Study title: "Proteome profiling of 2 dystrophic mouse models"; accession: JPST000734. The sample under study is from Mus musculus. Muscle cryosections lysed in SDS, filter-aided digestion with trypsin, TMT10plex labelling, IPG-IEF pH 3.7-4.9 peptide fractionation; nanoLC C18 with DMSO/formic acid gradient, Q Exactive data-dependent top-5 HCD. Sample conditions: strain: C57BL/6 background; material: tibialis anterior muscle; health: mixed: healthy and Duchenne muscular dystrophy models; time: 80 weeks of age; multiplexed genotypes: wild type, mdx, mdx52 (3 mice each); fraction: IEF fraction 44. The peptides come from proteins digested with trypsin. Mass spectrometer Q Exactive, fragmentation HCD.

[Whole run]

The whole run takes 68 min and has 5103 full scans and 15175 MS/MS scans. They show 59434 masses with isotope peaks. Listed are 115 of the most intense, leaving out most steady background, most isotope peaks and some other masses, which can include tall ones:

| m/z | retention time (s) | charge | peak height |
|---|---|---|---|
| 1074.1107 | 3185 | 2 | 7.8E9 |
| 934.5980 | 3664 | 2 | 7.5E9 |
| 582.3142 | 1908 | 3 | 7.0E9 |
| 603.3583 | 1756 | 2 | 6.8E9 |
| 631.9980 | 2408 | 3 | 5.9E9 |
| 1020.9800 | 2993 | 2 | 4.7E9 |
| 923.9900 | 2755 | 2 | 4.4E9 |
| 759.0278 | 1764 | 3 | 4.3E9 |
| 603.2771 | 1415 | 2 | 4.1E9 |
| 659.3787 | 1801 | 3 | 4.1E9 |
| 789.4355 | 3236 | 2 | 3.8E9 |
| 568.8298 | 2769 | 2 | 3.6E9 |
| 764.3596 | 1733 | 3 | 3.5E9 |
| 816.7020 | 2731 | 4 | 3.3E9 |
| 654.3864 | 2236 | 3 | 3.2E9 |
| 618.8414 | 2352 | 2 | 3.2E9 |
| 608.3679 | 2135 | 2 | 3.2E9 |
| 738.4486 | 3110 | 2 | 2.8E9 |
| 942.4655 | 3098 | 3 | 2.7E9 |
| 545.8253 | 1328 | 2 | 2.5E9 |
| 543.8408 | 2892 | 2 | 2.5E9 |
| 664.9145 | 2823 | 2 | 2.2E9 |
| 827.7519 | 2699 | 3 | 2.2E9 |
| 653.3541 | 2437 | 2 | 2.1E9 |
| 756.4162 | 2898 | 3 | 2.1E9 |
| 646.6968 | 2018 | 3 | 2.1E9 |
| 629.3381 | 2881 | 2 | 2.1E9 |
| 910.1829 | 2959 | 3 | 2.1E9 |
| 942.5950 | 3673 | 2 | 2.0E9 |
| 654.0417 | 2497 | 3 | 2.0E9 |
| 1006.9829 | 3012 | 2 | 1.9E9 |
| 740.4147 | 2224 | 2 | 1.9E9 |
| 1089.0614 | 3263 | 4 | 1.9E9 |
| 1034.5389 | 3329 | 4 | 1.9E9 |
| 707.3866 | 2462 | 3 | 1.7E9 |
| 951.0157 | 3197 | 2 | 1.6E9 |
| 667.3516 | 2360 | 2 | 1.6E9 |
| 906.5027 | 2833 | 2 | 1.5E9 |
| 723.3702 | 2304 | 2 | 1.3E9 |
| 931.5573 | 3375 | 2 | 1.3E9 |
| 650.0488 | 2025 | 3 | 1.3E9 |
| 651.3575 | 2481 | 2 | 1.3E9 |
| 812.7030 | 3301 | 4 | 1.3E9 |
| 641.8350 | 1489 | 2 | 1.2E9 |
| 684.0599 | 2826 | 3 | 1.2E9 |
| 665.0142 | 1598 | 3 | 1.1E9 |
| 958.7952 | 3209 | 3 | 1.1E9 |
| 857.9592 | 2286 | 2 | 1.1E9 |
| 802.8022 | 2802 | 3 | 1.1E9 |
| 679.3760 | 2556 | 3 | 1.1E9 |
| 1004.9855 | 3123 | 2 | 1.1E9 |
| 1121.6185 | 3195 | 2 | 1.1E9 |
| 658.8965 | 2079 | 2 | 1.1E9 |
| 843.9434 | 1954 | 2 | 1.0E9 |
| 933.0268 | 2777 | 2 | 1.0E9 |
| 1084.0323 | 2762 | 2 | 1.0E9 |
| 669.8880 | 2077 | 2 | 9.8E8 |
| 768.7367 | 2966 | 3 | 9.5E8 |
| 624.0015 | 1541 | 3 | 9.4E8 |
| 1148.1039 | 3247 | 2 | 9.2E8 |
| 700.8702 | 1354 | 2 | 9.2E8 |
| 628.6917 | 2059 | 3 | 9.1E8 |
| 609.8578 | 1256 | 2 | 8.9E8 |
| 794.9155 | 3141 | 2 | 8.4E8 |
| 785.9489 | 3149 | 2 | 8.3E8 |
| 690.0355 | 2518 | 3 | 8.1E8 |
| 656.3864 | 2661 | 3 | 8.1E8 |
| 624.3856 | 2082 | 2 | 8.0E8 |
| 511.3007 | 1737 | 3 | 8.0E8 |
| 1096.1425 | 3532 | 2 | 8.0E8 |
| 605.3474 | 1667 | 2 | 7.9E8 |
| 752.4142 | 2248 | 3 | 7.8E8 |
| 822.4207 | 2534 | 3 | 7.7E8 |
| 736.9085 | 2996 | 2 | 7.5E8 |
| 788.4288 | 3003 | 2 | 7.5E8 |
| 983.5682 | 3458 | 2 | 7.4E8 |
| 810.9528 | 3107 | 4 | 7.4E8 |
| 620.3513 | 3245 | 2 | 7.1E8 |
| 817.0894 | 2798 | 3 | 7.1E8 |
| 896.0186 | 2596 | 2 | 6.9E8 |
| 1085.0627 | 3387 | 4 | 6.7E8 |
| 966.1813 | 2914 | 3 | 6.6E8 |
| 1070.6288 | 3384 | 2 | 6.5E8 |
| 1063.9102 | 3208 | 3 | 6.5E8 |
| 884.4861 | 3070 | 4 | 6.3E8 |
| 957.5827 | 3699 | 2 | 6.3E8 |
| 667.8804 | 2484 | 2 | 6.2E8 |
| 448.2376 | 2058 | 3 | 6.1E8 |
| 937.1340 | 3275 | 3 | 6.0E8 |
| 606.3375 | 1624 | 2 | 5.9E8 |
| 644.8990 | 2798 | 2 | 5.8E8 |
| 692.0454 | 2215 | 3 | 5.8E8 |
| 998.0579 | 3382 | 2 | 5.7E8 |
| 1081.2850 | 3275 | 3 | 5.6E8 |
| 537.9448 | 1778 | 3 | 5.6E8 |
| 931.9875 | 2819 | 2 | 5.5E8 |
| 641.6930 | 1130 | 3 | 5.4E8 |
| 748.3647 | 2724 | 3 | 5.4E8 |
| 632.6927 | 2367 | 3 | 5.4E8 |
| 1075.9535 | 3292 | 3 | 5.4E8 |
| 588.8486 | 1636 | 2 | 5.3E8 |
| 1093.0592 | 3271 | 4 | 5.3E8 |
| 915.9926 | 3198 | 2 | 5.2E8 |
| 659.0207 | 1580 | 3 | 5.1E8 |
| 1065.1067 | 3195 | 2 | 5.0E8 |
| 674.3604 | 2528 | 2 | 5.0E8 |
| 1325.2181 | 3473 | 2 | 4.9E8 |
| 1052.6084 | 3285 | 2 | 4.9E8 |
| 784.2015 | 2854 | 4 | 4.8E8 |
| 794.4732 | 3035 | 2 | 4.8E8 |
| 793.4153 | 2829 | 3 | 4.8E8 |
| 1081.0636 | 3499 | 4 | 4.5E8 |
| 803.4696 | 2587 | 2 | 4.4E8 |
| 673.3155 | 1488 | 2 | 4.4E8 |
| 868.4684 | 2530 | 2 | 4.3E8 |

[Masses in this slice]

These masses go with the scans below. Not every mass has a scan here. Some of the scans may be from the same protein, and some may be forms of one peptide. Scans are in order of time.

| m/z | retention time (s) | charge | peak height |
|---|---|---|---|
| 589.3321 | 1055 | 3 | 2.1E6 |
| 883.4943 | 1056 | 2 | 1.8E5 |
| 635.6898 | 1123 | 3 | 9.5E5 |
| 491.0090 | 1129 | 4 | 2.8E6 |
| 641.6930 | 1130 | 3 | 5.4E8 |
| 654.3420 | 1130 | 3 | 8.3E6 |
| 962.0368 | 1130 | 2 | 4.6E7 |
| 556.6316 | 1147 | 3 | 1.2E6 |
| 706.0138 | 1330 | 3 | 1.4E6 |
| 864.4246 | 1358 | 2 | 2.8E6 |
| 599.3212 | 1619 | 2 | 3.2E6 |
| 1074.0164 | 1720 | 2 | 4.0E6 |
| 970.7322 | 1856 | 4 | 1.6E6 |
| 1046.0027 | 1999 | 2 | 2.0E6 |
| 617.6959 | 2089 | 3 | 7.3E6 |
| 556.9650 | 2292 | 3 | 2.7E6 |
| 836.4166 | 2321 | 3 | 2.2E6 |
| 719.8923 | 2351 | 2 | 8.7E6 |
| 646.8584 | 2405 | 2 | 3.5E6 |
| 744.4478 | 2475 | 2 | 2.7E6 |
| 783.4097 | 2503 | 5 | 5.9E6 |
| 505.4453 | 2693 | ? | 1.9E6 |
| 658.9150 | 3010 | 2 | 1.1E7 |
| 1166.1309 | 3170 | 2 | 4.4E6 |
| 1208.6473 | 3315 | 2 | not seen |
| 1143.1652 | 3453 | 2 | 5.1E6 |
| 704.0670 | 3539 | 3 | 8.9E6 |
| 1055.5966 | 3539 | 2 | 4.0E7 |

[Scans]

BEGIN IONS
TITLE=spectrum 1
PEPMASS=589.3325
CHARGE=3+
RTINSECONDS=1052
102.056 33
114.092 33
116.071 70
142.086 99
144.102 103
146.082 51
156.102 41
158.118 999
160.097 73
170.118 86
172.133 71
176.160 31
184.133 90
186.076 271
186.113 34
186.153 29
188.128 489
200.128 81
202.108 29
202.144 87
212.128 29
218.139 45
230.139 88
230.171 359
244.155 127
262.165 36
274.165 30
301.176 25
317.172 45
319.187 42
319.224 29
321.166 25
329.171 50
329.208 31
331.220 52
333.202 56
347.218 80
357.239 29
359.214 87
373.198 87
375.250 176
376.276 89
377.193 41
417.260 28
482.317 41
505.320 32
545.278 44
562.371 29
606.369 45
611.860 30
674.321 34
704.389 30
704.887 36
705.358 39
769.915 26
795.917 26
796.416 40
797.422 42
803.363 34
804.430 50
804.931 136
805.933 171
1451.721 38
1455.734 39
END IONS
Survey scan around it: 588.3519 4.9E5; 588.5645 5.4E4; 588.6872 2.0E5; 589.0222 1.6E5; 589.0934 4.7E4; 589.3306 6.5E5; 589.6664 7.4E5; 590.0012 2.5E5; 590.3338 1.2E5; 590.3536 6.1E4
Fragment annotation: 376.28: y1 | 505.32: y2 | 606.37: y3 | 482.32: y4^2 | 704.39: y8^2 | 359.21: b1 | 545.28: b3 | 674.32: b4 | 803.36: b5 | 331.22: a1 | 102.06: E immonium | 230.17: whole tag | 704.89: y8^2 13C
Likeliest peptide: [TMT6plex]-EGEEEK[TMT6plex]TEK[TMT6plex] (prob. 0.90)

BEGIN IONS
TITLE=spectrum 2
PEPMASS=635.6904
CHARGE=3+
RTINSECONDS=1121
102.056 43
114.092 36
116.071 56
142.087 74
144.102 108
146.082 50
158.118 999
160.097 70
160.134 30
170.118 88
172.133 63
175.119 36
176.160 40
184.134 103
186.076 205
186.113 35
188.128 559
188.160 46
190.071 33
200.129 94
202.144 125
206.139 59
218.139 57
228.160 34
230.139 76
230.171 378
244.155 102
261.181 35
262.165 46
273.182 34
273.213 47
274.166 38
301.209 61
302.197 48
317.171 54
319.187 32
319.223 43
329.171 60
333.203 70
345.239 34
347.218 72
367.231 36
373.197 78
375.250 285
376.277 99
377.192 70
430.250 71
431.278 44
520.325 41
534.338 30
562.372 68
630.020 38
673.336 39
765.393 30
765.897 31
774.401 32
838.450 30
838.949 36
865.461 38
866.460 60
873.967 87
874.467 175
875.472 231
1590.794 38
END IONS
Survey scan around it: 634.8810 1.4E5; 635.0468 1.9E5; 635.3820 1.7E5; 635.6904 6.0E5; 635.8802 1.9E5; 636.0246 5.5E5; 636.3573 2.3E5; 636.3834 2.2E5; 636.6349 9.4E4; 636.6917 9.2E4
Fragment annotation: 376.28: y1 | 875.47: y6 | 301.21: b1 | 430.25: b2 | 673.34: b4 | 765.39: b10^2 | 244.16: y2-H2O^2 | 273.21: a1 | 630.02: precursor-NH3^3 | 102.06: E immonium | 230.17: whole tag | 765.90: b10^2 13C
Likeliest peptide: [TMT6plex]-AENEK[TMT6plex]D[Dehydrated]ATTEK[TMT6plex] (prob. 0.30) or [TMT6plex]-AENEK[TMT6plex]DATTE[Dehydrated]K[TMT6plex] (prob. 0.05)
The fragments leave the site open.

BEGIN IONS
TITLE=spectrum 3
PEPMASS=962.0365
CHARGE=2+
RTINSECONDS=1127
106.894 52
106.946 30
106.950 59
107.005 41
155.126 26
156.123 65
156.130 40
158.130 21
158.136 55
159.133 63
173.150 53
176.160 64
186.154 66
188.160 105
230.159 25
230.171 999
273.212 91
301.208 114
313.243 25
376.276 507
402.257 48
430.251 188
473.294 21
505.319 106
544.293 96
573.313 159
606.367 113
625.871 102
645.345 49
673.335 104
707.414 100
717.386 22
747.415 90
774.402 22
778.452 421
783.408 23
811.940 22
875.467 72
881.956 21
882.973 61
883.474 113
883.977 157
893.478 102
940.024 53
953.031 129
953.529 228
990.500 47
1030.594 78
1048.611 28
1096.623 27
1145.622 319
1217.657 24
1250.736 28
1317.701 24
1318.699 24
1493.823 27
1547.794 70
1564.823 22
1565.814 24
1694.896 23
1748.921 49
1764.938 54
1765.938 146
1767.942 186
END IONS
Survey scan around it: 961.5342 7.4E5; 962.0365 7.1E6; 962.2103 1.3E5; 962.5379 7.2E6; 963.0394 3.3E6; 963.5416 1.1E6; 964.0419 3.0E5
Fragment annotation: 376.28: y1 | 505.32: y2 | 606.37: y3 | 707.41: y4 | 778.45: y5 | 893.48: y6 | 1250.74: y7 | 625.87: y7^2 | 1493.82: y9 | 747.42: y9^2 | 811.94: y10^2 | 301.21: b1 | 430.25: b2 | 544.29: b3 | 673.34: b4 | 1030.59: b5 | 1145.62: b6 | 573.31: b6^2 | 1317.70: b8 | 1547.79: b10 | 774.40: b10^2 | 875.47: y6-H2O | 273.21: a1 | 402.26: a2 | 645.35: a4 | 953.03: precursor-H2O^2 | 953.53: precursor-NH3^2 | 473.29: internal K[TMT6plex]D | 230.17: whole tag | 1318.70: b8 13C
Likeliest peptide: [TMT6plex]-AENEK[TMT6plex]DATTEK[TMT6plex] (prob. 0.99)

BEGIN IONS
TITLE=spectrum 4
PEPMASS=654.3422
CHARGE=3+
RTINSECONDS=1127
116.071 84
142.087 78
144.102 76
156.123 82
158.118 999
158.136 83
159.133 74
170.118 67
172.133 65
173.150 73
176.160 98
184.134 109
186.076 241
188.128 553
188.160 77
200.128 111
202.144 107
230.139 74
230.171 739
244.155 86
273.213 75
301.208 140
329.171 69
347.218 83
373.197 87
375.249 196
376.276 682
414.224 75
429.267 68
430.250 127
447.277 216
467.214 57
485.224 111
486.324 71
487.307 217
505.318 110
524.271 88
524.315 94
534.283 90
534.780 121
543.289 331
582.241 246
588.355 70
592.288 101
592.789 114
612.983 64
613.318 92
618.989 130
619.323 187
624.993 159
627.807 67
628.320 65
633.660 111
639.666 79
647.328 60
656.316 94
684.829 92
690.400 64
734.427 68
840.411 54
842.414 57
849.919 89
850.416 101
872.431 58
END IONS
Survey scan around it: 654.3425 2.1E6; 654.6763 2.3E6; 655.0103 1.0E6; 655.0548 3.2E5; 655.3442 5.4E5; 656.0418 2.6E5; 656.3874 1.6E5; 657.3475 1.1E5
Against scan 3, this peptide measures about 37.95 Da heavier. Recurring here: scan 3's b1, y1 and y2. Shifted by that mass, divided by the ion's charge: scan 3's b3 to 582.24, b6^2 to 592.29.
Fragment annotation: 376.28: y1 | 505.32: y2 | 690.40: y8^2 | 301.21: b1 | 582.24: b3 | 534.78: b5^2 | 592.29: b6^2 | 627.81: b7^2 | 487.31: y2-H2O | 244.16: y2-H2O^2 | 588.36: y3-H2O | 273.21: a1 | 230.17: whole tag | 592.79: b6^2 13C
Likeliest peptide: [TMT6plex]-AENEK[TMT6plex]DATTEK[TMT6plex] with a calcium ion in place of two protons (+37.947 Da) (unlocalised) (prob. 0.90)

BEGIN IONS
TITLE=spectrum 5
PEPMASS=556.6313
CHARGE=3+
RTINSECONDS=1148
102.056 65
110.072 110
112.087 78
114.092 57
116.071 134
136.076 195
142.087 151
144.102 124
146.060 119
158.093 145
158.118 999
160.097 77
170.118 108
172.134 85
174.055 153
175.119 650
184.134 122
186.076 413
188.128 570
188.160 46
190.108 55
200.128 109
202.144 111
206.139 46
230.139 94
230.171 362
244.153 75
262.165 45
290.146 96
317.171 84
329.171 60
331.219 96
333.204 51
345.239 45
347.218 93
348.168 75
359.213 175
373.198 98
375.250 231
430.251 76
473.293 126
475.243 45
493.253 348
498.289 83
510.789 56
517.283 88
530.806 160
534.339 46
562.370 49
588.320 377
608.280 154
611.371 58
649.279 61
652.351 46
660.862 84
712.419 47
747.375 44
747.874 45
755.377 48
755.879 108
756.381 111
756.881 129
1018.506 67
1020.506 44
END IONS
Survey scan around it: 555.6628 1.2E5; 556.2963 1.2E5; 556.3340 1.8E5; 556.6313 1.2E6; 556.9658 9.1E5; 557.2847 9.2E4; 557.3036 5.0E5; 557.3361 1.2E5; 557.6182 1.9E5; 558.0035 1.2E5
Fragment annotation: 175.12: y1 | 493.25: y3 | 608.28: y4 | 359.21: b1 | 430.25: b2 | 517.28: b3 | 588.32: b4 | 473.29: b5^2 | 530.81: b6^2 | 652.35: b8^2 | 158.09: y1-NH3 | 348.17: y2-NH3 | 475.24: y3-H2O | 331.22: a1 | 102.06: E immonium | 112.09: R-NH3 immonium | 230.17: whole tag
Likeliest peptide: [TMT6plex]-EASAK[TMT6plex]DDQW[Trp->Kynurenin]R (prob. 0.90)

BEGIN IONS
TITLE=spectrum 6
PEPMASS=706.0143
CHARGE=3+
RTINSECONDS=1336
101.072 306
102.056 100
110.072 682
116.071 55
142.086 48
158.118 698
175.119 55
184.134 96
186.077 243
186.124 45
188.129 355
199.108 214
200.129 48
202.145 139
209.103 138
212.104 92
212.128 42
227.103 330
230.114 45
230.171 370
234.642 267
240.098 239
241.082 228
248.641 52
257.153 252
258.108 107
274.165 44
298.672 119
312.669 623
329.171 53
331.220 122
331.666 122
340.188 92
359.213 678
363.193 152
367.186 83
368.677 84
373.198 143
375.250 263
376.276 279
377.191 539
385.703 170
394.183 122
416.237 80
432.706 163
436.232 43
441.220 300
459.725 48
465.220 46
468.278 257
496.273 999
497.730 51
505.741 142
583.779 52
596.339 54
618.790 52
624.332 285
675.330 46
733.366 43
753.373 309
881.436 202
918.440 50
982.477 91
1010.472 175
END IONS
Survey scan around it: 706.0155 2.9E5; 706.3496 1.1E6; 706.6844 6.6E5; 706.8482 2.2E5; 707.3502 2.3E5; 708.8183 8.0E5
Fragment annotation: 359.21: b1 | 496.27: b2 | 248.64: b2^2 | 624.33: b3 | 312.67: b3^2 | 753.37: b4 | 377.19: b4^2 | 881.44: b5 | 441.22: b5^2 | 1010.47: b6 | 505.74: b6^2 | 618.79: b8^2 | 675.33: b9^2 | 368.68: b4-NH3^2 | 432.71: b5-NH3^2 | 331.22: a1 | 468.28: a2 | 596.34: a3 | 982.48: a6 | 199.11: internal EP-CO | 209.10: internal AH | 227.10: internal EP | 230.11: internal QE-CO | 240.10: internal QE-H2O | 258.11: internal QE | 340.19: internal PEL | 394.18: internal HAAN | 101.07: Q immonium | 102.06: E immonium | 110.07: H immonium | 230.17: whole tag
Likeliest peptide: [TMT6plex]-EHQEQEPELGGAHAANVA (prob. 0.60)

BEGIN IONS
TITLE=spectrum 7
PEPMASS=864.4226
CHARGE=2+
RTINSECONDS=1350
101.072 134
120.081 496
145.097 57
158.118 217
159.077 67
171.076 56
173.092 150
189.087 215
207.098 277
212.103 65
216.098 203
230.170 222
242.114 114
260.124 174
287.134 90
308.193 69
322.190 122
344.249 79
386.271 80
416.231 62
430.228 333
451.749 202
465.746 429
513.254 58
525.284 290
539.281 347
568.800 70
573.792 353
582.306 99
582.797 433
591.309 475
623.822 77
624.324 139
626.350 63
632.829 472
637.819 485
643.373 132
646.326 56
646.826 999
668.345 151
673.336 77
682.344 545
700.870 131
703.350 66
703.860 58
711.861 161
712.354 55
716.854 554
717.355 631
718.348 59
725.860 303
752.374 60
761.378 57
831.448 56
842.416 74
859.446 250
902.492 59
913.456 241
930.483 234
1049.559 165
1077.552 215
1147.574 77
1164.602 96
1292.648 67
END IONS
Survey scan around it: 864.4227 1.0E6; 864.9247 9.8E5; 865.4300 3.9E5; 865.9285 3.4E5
Fragment annotation: 207.10: y2 | 386.27: b1 | 643.37: b3 | 859.45: b5 | 930.48: b6 | 1077.55: b7 | 539.28: b7^2 | 582.80: b8^2 | 1292.65: b9 | 646.83: b9^2 | 682.34: b10^2 | 725.86: b11^2 | 761.38: b12^2 | 189.09: y2-H2O | 260.12: y3-H2O | 626.35: b3-NH3 | 842.42: b5-NH3 | 913.46: b6-NH3 | 573.79: b8-H2O^2 | 637.82: b9-H2O^2 | 673.34: b10-H2O^2 | 716.85: b11-H2O^2 | 752.37: b12-H2O^2 | 831.45: a5 | 902.49: a6 | 1049.56: a7 | 145.10: internal AT-CO | 159.08: internal AS | 173.09: internal AT | 216.10: internal SQ | 287.13: internal SQA | 101.07: Q immonium | 120.08: F immonium | 230.17: whole tag | 717.36: b11-H2O^2 13C
Likeliest peptide: [TMT6plex]-RQESEAFSQASATS (prob. 0.99)

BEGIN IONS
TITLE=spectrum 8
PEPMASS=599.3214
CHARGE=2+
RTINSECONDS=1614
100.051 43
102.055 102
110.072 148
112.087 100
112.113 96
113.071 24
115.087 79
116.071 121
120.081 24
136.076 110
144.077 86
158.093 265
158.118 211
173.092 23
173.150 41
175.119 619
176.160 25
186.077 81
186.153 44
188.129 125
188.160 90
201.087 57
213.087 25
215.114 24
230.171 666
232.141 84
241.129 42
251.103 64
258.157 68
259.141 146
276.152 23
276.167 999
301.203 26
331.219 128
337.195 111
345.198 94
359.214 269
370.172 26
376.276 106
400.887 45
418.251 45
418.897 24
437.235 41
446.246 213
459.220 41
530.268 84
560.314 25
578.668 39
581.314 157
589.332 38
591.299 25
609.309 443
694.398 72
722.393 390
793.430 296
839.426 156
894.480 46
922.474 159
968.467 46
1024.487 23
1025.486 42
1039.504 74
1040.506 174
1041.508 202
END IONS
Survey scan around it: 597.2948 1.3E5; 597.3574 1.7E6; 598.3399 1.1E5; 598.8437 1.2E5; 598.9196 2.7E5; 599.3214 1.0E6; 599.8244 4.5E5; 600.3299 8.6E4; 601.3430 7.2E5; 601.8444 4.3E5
Fragment annotation: 175.12: y1 | 276.17: y2 | 589.33: y5 | 839.43: y7 | 359.21: b1 | 446.25: b2 | 609.31: b3 | 722.39: b4 | 793.43: b5 | 922.47: b6 | 158.09: y1-NH3 | 258.16: y2-H2O | 259.14: y2-NH3 | 459.22: y4-NH3 | 591.30: b3-H2O | 331.22: a1 | 418.25: a2 | 581.31: a3 | 694.40: a4 | 894.48: a6 | 173.09: internal AE-CO | 201.09: internal AE | 251.10: internal SY | 102.06: E immonium | 112.09: R-NH3 immonium | 136.08: Y immonium | 230.17: whole tag
Likeliest peptide: [TMT6plex]-ESYLAETR (prob. 0.99)

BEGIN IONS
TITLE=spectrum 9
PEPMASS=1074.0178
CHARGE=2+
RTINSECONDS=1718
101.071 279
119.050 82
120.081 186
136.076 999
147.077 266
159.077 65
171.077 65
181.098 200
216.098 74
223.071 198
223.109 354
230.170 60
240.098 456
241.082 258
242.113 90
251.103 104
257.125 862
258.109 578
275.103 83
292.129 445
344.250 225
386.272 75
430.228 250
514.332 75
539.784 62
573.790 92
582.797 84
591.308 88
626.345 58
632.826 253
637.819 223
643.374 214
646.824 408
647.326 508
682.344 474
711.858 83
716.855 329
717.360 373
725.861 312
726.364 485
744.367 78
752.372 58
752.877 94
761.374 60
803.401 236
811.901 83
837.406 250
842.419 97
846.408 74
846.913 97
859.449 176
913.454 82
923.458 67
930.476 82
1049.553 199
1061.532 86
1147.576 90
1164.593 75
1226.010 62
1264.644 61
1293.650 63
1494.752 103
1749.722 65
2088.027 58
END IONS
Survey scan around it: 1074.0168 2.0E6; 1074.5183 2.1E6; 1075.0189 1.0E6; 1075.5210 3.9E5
Compared with scan 7, the neutral mass is about 419.19 Da heavier. Recurring here: that scan's b3, b5, b6, b8^2, b9^2, b10^2, b11^2 and b12^2.
Fragment annotation: 147.08: y1 | 386.27: b1 | 514.33: b2 | 643.37: b3 | 859.45: b5 | 930.48: b6 | 1164.59: b8 | 582.80: b8^2 | 646.82: b9^2 | 682.34: b10^2 | 725.86: b11^2 | 761.37: b12^2 | 811.90: b13^2 | 257.13: y2-H2O | 258.11: y2-NH3 | 626.35: b3-NH3 | 842.42: b5-NH3 | 913.45: b6-NH3 | 573.79: b8-H2O^2 | 637.82: b9-H2O^2 | 716.86: b11-H2O^2 | 752.37: b12-H2O^2 | 846.41: b14-H2O^2 | 846.91: b14-NH3^2 | 159.08: internal AS | 216.10: internal SQ | 223.11: internal SY-CO | 251.10: internal SY | 292.13: internal YQ | 101.07: Q immonium | 120.08: F immonium | 136.08: Y immonium | 230.17: whole tag | 647.33: b9^2 13C | 717.36: b11-H2O^2 13C | 726.36: b11^2 13C | 752.88: b12-H2O^2 13C
Likeliest peptide: [TMT6plex]-RQESEAFSQASATSYQQ (prob. 0.99)

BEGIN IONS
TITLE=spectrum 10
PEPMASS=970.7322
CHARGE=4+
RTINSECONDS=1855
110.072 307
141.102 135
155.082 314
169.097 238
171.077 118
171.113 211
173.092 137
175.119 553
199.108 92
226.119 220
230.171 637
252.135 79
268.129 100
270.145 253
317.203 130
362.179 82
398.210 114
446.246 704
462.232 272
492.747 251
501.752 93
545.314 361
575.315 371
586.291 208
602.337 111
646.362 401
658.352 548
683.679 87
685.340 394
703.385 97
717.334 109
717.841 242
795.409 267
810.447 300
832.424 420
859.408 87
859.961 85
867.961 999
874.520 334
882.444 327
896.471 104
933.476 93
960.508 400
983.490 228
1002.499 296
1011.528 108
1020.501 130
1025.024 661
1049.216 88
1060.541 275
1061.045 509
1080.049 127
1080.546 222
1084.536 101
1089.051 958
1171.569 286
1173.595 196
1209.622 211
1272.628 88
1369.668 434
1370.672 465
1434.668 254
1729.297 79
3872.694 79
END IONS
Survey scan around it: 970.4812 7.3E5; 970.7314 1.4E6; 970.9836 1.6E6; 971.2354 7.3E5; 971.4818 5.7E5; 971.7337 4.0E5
Fragment annotation: 175.12: y1 | 462.23: y4 | 575.32: y5 | 859.41: y7 | 717.33: y13^2 | 317.20: b1 | 446.25: b2 | 545.31: b3 | 646.36: b4 | 703.39: b5 | 832.42: b6 | 933.48: b7 | 1020.50: b8 | 810.45: b11^2 | 867.96: b12^2 | 896.47: b13^2 | 960.51: b14^2 | 1025.02: b15^2 | 1060.54: b16^2 | 1089.05: b17^2 | 658.35: y6-CH4SO | 795.41: y7-CH4SO | 882.44: y8-CH4SO | 983.49: y9-CH4SO | 1084.54: y10-CH4SO | 1171.57: y11-CH4SO | 1369.67: y13-CH4SO | 685.34: y13-CH4SO^2 | 1002.50: b8-H2O | 1080.05: b17-H2O^2 | 1080.55: b17-NH3^2 | 141.10: internal PA-CO | 155.08: internal GP | 169.10: internal PA | 171.11: internal TP-CO | 173.09: internal AT | 199.11: internal TP | 226.12: internal AGP | 252.14: internal PAT-H2O | 270.15: internal PAT | 602.34: internal EK[TMT6plex]N[Deamidated] | 110.07: H immonium | 230.17: whole tag | 717.84: y13^2 13C | 1061.05: b16^2 13C | 1370.67: y13-CH4SO 13C
Likeliest peptide: [TMT6plex]-SEVTGETSLEK[TMT6plex]N[Deamidated]GQEAGPATPTSTTSHM[Oxidation]LASER isolated at M+1 (prob. 0.90)

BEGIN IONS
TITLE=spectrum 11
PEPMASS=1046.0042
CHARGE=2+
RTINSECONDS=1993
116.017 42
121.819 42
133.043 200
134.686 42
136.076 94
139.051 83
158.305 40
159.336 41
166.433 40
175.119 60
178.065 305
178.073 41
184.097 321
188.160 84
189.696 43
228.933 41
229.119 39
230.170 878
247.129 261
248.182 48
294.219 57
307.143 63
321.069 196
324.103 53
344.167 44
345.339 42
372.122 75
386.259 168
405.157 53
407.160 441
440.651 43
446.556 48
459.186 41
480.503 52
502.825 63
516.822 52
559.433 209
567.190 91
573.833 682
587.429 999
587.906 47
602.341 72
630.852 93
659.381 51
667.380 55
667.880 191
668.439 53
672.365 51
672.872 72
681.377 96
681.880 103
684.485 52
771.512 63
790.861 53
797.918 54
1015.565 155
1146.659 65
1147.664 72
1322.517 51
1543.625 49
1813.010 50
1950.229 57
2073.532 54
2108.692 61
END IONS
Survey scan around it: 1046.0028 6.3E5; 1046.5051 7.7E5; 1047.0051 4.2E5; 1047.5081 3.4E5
Fragment annotation: none
Likeliest peptide: no confident match

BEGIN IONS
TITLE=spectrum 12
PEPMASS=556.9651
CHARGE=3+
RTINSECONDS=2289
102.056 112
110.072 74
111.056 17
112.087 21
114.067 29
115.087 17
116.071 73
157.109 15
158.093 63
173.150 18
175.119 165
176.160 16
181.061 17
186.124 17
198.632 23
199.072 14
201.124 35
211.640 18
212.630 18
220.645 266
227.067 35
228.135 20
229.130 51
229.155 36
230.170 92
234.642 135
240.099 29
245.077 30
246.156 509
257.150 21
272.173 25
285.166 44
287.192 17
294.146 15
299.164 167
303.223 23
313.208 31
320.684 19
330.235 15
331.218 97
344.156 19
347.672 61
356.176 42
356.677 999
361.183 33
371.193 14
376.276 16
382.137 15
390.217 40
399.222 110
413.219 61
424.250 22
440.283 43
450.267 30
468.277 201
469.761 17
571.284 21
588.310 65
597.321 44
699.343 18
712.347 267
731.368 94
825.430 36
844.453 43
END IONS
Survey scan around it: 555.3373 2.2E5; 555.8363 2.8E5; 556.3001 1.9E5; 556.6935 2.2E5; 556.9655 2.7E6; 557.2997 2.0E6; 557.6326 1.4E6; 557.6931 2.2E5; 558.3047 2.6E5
Fragment annotation: 175.12: y1 | 246.16: y2 | 361.18: y3 | 588.31: y5 | 731.37: y6 | 844.45: y7 | 331.22: b1 | 468.28: b2 | 234.64: b2^2 | 597.32: b3 | 299.16: b3^2 | 712.35: b4 | 356.68: b4^2 | 825.43: b5 | 413.22: b5^2 | 469.76: b6^2 | 157.11: y1-H2O | 158.09: y1-NH3 | 229.13: y2-NH3 | 344.16: y3-NH3 | 571.28: y5-NH3 | 450.27: b2-H2O | 347.67: b4-H2O^2 | 303.22: a1 | 440.28: a2 | 227.07: internal ED-H2O | 228.14: internal NL | 229.16: internal LE[Methyl]-CO | 245.08: internal ED | 257.15: internal LE[Methyl] | 371.19: internal LE[Methyl]N | 382.14: internal HED | 102.06: E immonium | 110.07: H immonium | 112.09: R-NH3 immonium | 230.17: whole tag
Likeliest peptide: [TMT6plex]-THEDILE[Methyl]NLDAR (prob. 0.90)

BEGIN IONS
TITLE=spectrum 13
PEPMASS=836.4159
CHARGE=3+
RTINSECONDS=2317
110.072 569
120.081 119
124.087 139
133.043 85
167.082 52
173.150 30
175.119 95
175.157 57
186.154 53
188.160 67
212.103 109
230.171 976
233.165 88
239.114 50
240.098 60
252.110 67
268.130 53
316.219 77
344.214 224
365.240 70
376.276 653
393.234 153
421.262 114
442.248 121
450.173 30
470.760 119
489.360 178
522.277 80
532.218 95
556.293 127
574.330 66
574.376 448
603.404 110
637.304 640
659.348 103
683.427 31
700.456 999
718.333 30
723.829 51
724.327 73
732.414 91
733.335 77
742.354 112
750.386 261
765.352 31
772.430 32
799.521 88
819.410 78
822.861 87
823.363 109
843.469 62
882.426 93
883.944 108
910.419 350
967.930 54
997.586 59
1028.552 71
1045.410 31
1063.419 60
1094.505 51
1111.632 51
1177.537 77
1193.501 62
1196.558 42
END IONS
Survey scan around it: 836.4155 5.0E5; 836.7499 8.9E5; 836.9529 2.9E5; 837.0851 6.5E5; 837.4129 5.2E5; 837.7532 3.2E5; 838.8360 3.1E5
Fragment annotation: 376.28: y1 | 489.36: y2 | 603.40: y3 | 700.46: y4 | 799.52: y5 | 393.23: b1 | 522.28: b2 | 637.30: b3 | 750.39: b4 | 910.42: b5 | 1094.51: b7 | 723.83: b10^2 | 683.43: y4-NH3 | 997.59: y7-CH4SO | 1111.63: y8-CH4SO | 1177.54: b8-H2O | 365.24: a1 | 882.43: a5 | 212.10: internal PN | 239.11: internal TH | 252.11: internal HN | 110.07: H immonium | 133.04: C(cam) immonium | 230.17: whole tag | 724.33: b10^2 13C
Likeliest peptide: [TMT6plex]-YEDIC[Carbamidomethyl]PSTHNM[Oxidation]DVPNIK[TMT6plex] (prob. 0.99)

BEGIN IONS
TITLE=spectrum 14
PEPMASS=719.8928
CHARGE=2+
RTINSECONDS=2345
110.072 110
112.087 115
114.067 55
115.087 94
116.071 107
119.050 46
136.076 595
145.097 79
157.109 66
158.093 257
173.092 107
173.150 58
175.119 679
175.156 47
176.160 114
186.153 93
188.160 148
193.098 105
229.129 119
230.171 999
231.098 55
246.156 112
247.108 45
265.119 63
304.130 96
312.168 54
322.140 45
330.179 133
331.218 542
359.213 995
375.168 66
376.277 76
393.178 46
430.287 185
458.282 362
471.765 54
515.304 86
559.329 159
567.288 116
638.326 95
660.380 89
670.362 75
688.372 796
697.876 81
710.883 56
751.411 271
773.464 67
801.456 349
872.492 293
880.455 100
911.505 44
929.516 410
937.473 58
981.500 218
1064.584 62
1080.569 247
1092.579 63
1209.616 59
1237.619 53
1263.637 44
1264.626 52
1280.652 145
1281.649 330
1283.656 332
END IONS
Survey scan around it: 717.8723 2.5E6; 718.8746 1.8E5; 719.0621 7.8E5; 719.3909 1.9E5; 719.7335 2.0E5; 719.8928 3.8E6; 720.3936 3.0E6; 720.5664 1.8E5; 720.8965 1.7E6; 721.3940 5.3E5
Fragment annotation: 175.12: y1 | 246.16: y2 | 567.29: y5 | 638.33: y6 | 751.41: y7 | 880.46: y8 | 981.50: y9 | 1080.57: y10 | 359.21: b1 | 458.28: b2 | 559.33: b3 | 688.37: b4 | 801.46: b5 | 872.49: b6 | 929.52: b7 | 1092.58: b8 | 157.11: y1-H2O | 158.09: y1-NH3 | 229.13: y2-NH3 | 330.18: y3-NH3 | 670.36: b4-H2O | 911.51: b7-H2O | 331.22: a1 | 430.29: a2 | 660.38: a4 | 773.46: a5 | 1064.58: a8 | 710.88: precursor-H2O^2 | 145.10: internal TA-CO | 173.09: internal TA | 231.10: internal TE | 247.11: internal YT-H2O | 265.12: internal YT | 304.13: internal GYT-H2O | 322.14: internal GYT | 393.18: internal AGYT | 112.09: R-NH3 immonium | 136.08: Y immonium | 230.17: whole tag
Likeliest peptide: [TMT6plex]-EVTELAGYTAR (prob. 0.99)

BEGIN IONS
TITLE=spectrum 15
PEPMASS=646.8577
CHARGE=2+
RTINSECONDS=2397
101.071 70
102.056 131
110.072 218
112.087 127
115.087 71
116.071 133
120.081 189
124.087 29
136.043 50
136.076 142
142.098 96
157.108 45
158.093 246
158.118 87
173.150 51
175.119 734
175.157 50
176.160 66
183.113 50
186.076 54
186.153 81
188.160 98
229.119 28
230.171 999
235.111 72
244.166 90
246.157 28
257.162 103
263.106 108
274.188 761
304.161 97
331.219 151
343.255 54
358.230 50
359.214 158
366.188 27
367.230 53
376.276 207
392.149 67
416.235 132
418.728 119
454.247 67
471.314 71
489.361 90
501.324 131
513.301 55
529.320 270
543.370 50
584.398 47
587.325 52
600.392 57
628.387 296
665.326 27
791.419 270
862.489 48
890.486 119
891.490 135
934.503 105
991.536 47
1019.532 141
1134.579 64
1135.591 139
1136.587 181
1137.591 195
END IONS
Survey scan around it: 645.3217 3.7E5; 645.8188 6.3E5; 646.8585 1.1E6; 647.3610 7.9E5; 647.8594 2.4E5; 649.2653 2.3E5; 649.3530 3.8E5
Fragment annotation: 175.12: y1 | 274.19: y2 | 665.33: y5 | 934.50: y8 | 359.21: b1 | 416.24: b2 | 529.32: b3 | 628.39: b4 | 791.42: b5 | 890.49: b6 | 1019.53: b7 | 157.11: y1-H2O | 158.09: y1-NH3 | 257.16: y2-NH3 | 331.22: a1 | 501.32: a3 | 600.39: a4 | 862.49: a6 | 991.54: a7 | 229.12: internal VE | 235.11: internal VM[Dioxidation]-CO | 263.11: internal VM[Dioxidation] | 392.15: internal M[Dioxidation]VE | 102.06: E immonium | 112.09: R-NH3 immonium | 230.17: whole tag | 891.49: b6 13C
Likeliest peptide: [TMT6plex]-EGLVM[Dioxidation]VEVR (prob. 0.90)

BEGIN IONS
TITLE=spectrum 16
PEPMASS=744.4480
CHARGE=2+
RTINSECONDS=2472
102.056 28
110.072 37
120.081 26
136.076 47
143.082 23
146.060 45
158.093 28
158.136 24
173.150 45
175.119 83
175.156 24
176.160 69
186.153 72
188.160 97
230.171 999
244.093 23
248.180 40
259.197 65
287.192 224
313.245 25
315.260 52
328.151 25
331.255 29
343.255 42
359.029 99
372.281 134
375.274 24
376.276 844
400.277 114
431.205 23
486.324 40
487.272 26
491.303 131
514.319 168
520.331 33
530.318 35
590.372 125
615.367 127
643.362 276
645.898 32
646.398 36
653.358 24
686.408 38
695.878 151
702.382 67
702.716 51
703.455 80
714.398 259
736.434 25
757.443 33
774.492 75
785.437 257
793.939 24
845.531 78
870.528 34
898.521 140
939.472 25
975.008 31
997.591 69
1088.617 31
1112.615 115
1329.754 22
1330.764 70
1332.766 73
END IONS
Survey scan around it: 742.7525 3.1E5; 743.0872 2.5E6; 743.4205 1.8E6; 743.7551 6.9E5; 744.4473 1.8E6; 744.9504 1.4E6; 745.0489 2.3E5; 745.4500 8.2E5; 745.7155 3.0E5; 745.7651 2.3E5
Fragment annotation: 376.28: y1 | 491.30: y2 | 590.37: y3 | 703.46: y4 | 774.49: y5 | 845.53: y6 | 1088.62: y8 | 287.19: b1 | 400.28: b2 | 514.32: b3 | 643.36: b4 | 714.40: b5 | 785.44: b6 | 898.52: b7 | 997.59: b8 | 1112.62: b9 | 259.20: a1 | 372.28: a2 | 486.32: a3 | 615.37: a4 | 686.41: a5 | 757.44: a6 | 870.53: a7 | 143.08: internal AA | 244.09: internal NE | 102.06: E immonium | 230.17: whole tag
Likeliest peptide: [TMT6plex]-GLNEAAIVN[Deamidated]K[TMT6plex] (prob. 0.99)

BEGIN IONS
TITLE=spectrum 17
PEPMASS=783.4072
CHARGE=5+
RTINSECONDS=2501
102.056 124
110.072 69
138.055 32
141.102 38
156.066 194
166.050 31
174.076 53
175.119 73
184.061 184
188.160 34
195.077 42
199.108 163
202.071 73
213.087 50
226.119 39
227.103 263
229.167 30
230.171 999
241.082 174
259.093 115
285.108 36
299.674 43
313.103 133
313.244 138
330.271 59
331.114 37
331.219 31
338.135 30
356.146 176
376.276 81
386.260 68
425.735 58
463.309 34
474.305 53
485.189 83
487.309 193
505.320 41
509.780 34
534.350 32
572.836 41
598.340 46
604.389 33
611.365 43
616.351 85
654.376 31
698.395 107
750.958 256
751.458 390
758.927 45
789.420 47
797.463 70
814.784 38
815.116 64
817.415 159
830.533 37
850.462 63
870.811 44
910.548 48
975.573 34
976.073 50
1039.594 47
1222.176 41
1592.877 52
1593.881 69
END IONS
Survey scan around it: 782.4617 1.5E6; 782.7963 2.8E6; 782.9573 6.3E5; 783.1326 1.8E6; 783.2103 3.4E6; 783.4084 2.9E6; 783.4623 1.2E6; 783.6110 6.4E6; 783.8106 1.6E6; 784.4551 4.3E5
Fragment annotation: 175.12: y1 | 474.31: y4 | 611.37: y5 | 698.40: y6 | 797.46: y7 | 910.55: y8 | 1039.59: y9 | 1592.88: y14 | 975.57: y15^2 | 814.78: y19^3 | 870.81: y21^3 | 331.22: b1 | 817.42: b4 | 789.42: a4 | 102.06: E immonium | 110.07: H immonium | 230.17: whole tag | 815.12: y19^3 13C | 976.07: y15^2 13C | 1593.88: y14 13C
Likeliest peptide: [TMT6plex]-TEEK[Succinyl]PEEEPAPEEHK[TMT6plex]PQSLQELVSHTVVR isolated at M+2 (prob. 0.20) or [TMT6plex]-TEEK[Succinyl]PEEEPAPEEHK[TMT6plex]PQSLQ[Deamidated]ELVSHTVVR isolated at M+1 (prob. 0.10) or [TMT6plex]-TEEK[Succinyl]PEEEPAPEEHK[TMT6plex]PQ[Deamidated]SLQELVSHTVVR isolated at M+1 (prob. 0.10)
A deamidated peptide is hard to tell from a heavier isotope of the unmodified one.

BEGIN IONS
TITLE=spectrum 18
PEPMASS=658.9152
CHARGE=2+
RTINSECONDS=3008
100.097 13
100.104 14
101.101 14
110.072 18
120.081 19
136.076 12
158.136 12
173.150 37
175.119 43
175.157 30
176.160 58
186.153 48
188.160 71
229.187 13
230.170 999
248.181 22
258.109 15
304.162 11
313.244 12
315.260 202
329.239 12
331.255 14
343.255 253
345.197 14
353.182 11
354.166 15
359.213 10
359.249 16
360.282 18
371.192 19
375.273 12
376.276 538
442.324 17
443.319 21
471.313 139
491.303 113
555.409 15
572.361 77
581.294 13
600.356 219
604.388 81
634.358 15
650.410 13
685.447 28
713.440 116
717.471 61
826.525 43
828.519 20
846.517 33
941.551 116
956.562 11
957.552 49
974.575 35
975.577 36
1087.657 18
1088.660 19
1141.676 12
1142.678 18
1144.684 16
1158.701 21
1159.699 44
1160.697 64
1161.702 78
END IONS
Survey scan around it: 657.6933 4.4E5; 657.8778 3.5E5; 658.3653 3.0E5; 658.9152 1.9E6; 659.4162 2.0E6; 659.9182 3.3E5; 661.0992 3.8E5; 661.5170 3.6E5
Fragment annotation: 376.28: y1 | 491.30: y2 | 604.39: y3 | 717.47: y4 | 846.52: y5 | 974.58: y6 | 343.26: b1 | 471.31: b2 | 600.36: b3 | 713.44: b4 | 826.53: b5 | 941.55: b6 | 359.25: y1-NH3 | 956.56: y6-H2O | 957.55: y6-NH3 | 315.26: a1 | 443.32: a2 | 572.36: a3 | 685.45: a4 | 258.11: internal QE | 353.18: internal QEL-H2O | 371.19: internal QEL | 230.17: whole tag | 975.58: y6 13C
Likeliest peptide: [TMT6plex]-IQELLDK[TMT6plex] (prob. 0.85) or [TMT6plex]-LQELLDK[TMT6plex] (prob. 0.15)
Mass alone cannot separate the I and L versions.

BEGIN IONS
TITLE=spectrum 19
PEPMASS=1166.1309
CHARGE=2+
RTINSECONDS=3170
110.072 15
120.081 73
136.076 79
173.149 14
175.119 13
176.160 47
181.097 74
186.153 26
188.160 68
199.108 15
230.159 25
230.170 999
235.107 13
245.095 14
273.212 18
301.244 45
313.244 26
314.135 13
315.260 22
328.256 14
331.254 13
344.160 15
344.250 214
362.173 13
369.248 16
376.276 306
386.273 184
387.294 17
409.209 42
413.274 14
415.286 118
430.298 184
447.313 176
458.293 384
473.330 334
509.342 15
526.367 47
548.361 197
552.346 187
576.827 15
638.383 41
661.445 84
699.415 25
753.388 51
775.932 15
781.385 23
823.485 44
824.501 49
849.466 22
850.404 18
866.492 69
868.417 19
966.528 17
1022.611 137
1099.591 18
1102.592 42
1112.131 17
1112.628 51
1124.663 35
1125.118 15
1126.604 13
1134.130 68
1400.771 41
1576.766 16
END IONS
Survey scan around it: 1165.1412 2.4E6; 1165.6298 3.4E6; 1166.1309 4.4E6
Fragment annotation: none
Likeliest peptide: none found

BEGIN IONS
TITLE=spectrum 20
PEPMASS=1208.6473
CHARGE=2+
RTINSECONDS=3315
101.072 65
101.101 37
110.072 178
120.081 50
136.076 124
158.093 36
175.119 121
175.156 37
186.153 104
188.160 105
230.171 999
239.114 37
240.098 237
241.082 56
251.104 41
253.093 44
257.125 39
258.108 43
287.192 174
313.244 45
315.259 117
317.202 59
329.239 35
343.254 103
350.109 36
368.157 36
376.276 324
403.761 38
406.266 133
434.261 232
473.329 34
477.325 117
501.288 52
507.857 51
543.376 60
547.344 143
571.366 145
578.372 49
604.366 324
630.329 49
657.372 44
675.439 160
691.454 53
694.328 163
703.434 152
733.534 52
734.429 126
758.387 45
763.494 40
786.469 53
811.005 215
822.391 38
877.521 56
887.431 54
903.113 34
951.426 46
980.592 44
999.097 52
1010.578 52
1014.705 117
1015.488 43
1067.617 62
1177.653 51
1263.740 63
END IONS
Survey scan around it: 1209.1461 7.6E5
Fragment annotation: 376.28: y1 | 477.33: y2 | 578.37: y3 | 691.45: y4 | 877.52: y6 | 287.19: b1 | 434.26: b2 | 547.34: b3 | 604.37: b4 | 703.43: b5 | 786.47: b6-CH4SO | 406.27: a2 | 675.44: a5 | 120.08: F immonium | 136.08: Y immonium | 230.17: whole tag
Likeliest peptide: [TMT6plex]-GFLGVM[Oxidation]PAYSAAEDALTTK[TMT6plex] (prob. 0.99)

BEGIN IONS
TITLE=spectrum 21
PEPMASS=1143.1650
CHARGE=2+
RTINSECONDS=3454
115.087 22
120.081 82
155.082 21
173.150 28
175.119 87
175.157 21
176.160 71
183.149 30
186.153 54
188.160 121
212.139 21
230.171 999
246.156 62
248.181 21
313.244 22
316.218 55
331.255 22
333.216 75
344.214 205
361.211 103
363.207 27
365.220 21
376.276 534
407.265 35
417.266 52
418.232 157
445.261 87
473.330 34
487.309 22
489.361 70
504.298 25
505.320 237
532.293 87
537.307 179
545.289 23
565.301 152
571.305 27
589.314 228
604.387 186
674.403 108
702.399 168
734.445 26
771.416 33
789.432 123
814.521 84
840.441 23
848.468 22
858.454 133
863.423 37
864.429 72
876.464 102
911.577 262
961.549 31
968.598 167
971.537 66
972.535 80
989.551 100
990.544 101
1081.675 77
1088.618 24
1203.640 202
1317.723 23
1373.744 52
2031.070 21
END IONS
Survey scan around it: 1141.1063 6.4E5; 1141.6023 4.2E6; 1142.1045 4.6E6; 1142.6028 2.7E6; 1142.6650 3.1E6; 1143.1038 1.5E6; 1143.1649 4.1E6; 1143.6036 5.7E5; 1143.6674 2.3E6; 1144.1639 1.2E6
Fragment annotation: 376.28: y1 | 505.32: y2 | 604.39: y3 | 814.52: y5 | 911.58: y6 | 968.60: y7 | 1081.68: y8 | 344.21: b1 | 445.26: b2 | 532.29: b3 | 589.31: b4 | 702.40: b5 | 789.43: b6 | 876.46: b7 | 989.55: b8 | 1088.62: b9 | 1203.64: b10 | 1373.74: b12 | 487.31: y2-H2O | 571.31: b4-H2O | 771.42: b6-H2O | 858.45: b7-H2O | 971.54: b8-H2O | 316.22: a1 | 417.27: a2 | 504.30: a3 | 674.40: a5 | 848.47: a7 | 961.55: a8 | 155.08: internal GP | 365.22: internal LGPP | 407.27: internal PPLV | 230.17: whole tag | 972.54: b8-H2O 13C
Likeliest peptide: [TMT6plex]-NTSGLSSLVDLGPPLVEK[TMT6plex] isolated at M+1 (prob. 0.99)

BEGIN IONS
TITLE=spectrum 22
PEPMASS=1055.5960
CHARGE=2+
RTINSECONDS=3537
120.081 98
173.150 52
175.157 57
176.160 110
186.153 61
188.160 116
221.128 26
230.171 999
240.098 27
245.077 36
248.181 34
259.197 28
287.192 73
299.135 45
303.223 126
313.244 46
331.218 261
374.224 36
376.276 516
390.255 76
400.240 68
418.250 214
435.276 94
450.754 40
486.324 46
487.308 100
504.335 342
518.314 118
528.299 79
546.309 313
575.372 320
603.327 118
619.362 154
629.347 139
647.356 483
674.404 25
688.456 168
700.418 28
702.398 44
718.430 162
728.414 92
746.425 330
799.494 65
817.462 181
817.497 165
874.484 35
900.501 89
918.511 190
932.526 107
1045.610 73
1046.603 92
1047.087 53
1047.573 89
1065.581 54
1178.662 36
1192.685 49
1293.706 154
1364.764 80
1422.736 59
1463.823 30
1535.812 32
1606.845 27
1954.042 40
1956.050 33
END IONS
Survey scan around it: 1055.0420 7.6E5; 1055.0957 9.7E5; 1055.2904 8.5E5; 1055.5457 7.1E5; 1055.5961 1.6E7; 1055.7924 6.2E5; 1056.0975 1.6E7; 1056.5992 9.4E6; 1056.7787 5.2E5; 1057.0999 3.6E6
Fragment annotation: 376.28: y1 | 504.34: y2 | 575.37: y3 | 688.46: y4 | 817.50: y5 | 932.53: y6 | 1045.61: y7 | 1192.69: y8 | 1364.76: y10 | 1463.82: y11 | 331.22: b1 | 418.25: b2 | 546.31: b3 | 647.36: b4 | 746.43: b5 | 817.46: b6 | 918.51: b7 | 1065.58: b8 | 1178.66: b9 | 1422.74: b11 | 1535.81: b12 | 1606.85: b13 | 486.32: y2-H2O | 487.31: y2-NH3 | 799.49: y5-H2O | 400.24: b2-H2O | 528.30: b3-H2O | 629.35: b4-H2O | 728.41: b5-H2O | 900.50: b7-H2O | 1047.57: b8-H2O | 303.22: a1 | 390.26: a2 | 518.31: a3 | 619.36: a4 | 718.43: a5 | 1047.09: precursor-NH3^2 | 245.08: internal DE | 120.08: F immonium | 230.17: whole tag
Likeliest peptide: [TMT6plex]-TSQTVATFLDELAQK[TMT6plex] (prob. 0.99)

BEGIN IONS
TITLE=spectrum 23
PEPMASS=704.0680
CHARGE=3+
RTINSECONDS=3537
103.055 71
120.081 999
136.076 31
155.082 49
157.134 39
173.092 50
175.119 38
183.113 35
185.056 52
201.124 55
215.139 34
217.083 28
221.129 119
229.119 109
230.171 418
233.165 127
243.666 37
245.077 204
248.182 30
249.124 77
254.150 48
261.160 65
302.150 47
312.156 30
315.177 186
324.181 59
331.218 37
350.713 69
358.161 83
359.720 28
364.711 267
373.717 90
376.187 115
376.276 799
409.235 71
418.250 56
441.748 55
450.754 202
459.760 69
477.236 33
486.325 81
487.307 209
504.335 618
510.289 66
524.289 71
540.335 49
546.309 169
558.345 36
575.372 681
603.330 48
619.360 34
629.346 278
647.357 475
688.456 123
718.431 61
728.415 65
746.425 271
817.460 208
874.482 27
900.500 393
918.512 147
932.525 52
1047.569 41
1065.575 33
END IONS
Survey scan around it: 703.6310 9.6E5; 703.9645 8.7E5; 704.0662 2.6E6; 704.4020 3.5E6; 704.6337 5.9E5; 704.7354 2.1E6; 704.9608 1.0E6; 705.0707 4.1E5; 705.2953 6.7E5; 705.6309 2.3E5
The same neutral mass as scan 22, in a different charge state and at about the same time. Shared peaks include scan 22's b6, b7, b8, y1, y2, y3, y4 and y6.
Fragment annotation: 376.28: y1 | 504.34: y2 | 575.37: y3 | 688.46: y4 | 932.53: y6 | 331.22: b1 | 418.25: b2 | 546.31: b3 | 647.36: b4 | 746.43: b5 | 817.46: b6 | 918.51: b7 | 1065.58: b8 | 486.33: y2-H2O | 487.31: y2-NH3 | 558.35: y3-NH3 | 629.35: b4-H2O | 728.42: b5-H2O | 900.50: b7-H2O | 1047.57: b8-H2O | 619.36: a4 | 718.43: a5 | 155.08: internal AT-H2O | 173.09: internal AT | 183.11: internal TV-H2O | 201.12: internal TV | 217.08: internal DE-CO | 221.13: internal TF-CO | 229.12: internal LD | 233.17: internal FL-CO | 245.08: internal DE | 249.12: internal TF | 261.16: internal FL | 358.16: internal LDE | 376.19: internal FLD | 477.24: internal TFLD | 120.08: F immonium | 230.17: whole tag
Likeliest peptide: [TMT6plex]-TSQTVATFLDELAQK[TMT6plex] (prob. 0.99)

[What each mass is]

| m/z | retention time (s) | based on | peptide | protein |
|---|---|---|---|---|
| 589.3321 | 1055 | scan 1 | [TMT6plex]-EGEEEK[TMT6plex]TEK[TMT6plex] | Ryr1 |
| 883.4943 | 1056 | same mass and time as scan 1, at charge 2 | [TMT6plex]-EGEEEK[TMT6plex]TEK[TMT6plex] | Ryr1 |
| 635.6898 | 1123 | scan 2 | [TMT6plex]-AENEK[TMT6plex]D[Dehydrated]ATTEK[TMT6plex] (only a guess) | Ryr1, if the peptide is right |
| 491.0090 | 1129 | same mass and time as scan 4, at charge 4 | [TMT6plex]-AENEK[TMT6plex]DATTEK[TMT6plex] and a calcium ion in place of two protons (+37.947 Da), position not fixed by the fragments | Ryr1 |
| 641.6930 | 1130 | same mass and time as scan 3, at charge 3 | [TMT6plex]-AENEK[TMT6plex]DATTEK[TMT6plex] | Ryr1 |
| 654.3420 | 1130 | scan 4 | [TMT6plex]-AENEK[TMT6plex]DATTEK[TMT6plex] with a calcium ion in place of two protons (+37.947 Da); the site is not settled | Ryr1 |
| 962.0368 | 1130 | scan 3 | [TMT6plex]-AENEK[TMT6plex]DATTEK[TMT6plex] | Ryr1 |
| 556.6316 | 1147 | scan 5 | [TMT6plex]-EASAK[TMT6plex]DDQW[Trp->Kynurenin]R | Myom1 |
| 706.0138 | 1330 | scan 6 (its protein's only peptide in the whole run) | [TMT6plex]-EHQEQEPELGGAHAANVA (uncertain) | Mavs, if the peptide is right (rests on one peptide) |
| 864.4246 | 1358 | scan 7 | [TMT6plex]-RQESEAFSQASATS | Myom1 |
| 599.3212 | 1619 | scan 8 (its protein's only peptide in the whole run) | [TMT6plex]-ESYLAETR | Mypn (rests on one peptide) |
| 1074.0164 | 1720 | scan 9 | [TMT6plex]-RQESEAFSQASATSYQQ | Myom1 |
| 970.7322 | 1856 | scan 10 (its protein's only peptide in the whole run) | [TMT6plex]-SEVTGETSLEK[TMT6plex]N[Deamidated]GQEAGPATPTSTTSHM[Oxidation]LASER isolated at M+1 | Ifi204 (or a close relative) (rests on one peptide) |
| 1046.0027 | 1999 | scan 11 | unknown | - |
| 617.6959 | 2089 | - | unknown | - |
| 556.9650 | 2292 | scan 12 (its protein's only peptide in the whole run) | [TMT6plex]-THEDILE[Methyl]NLDAR | Mpst (rests on one peptide) |
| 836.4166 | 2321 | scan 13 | [TMT6plex]-YEDIC[Carbamidomethyl]PSTHNM[Oxidation]DVPNIK[TMT6plex] | Eif5a (or a close relative) |
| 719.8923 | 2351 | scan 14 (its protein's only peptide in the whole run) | [TMT6plex]-EVTELAGYTAR | Abcd1 (rests on one peptide) |
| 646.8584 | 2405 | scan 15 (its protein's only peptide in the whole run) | [TMT6plex]-EGLVM[Dioxidation]VEVR | Snd1 (rests on one peptide) |
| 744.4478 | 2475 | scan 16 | [TMT6plex]-GLNEAAIVN[Deamidated]K[TMT6plex] | Myom1 |
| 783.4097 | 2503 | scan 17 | [TMT6plex]-TEEK[Succinyl]PEEEPAPEEHK[TMT6plex]PQSLQELVSHTVVR isolated at M+2 (only a guess) | Ryr1, if the peptide is right |
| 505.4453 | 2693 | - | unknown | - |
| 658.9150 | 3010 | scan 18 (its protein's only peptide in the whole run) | [TMT6plex]-IQELLDK[TMT6plex] | Jmy (or a close relative) (rests on one peptide) |
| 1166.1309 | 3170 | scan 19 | unknown | - |
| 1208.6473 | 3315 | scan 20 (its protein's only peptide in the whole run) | [TMT6plex]-GFLGVM[Oxidation]PAYSAAEDALTTK[TMT6plex] | Crym (rests on one peptide) |
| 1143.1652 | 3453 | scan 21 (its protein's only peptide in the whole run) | [TMT6plex]-NTSGLSSLVDLGPPLVEK[TMT6plex] isolated at M+1 | Skt (rests on one peptide) |
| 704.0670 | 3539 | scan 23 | [TMT6plex]-TSQTVATFLDELAQK[TMT6plex] | Thop1 |
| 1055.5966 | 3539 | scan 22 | [TMT6plex]-TSQTVATFLDELAQK[TMT6plex] | Thop1 |

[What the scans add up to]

- Scans 1, 3 and 4: 2 peptides of Ryanodine receptor 1 (Ryr1, E9PZQ0). These scans cover residues 1374-1384 and 2829-2837 of its 5035 residues. Scans 2 and 17 may belong here too.
- Scans 5, 7, 9 and 16: 4 peptides of Myomesin-1 (Myom1, Q62234). These scans cover residues 55-71 and 1061-1080 of its 1667 residues.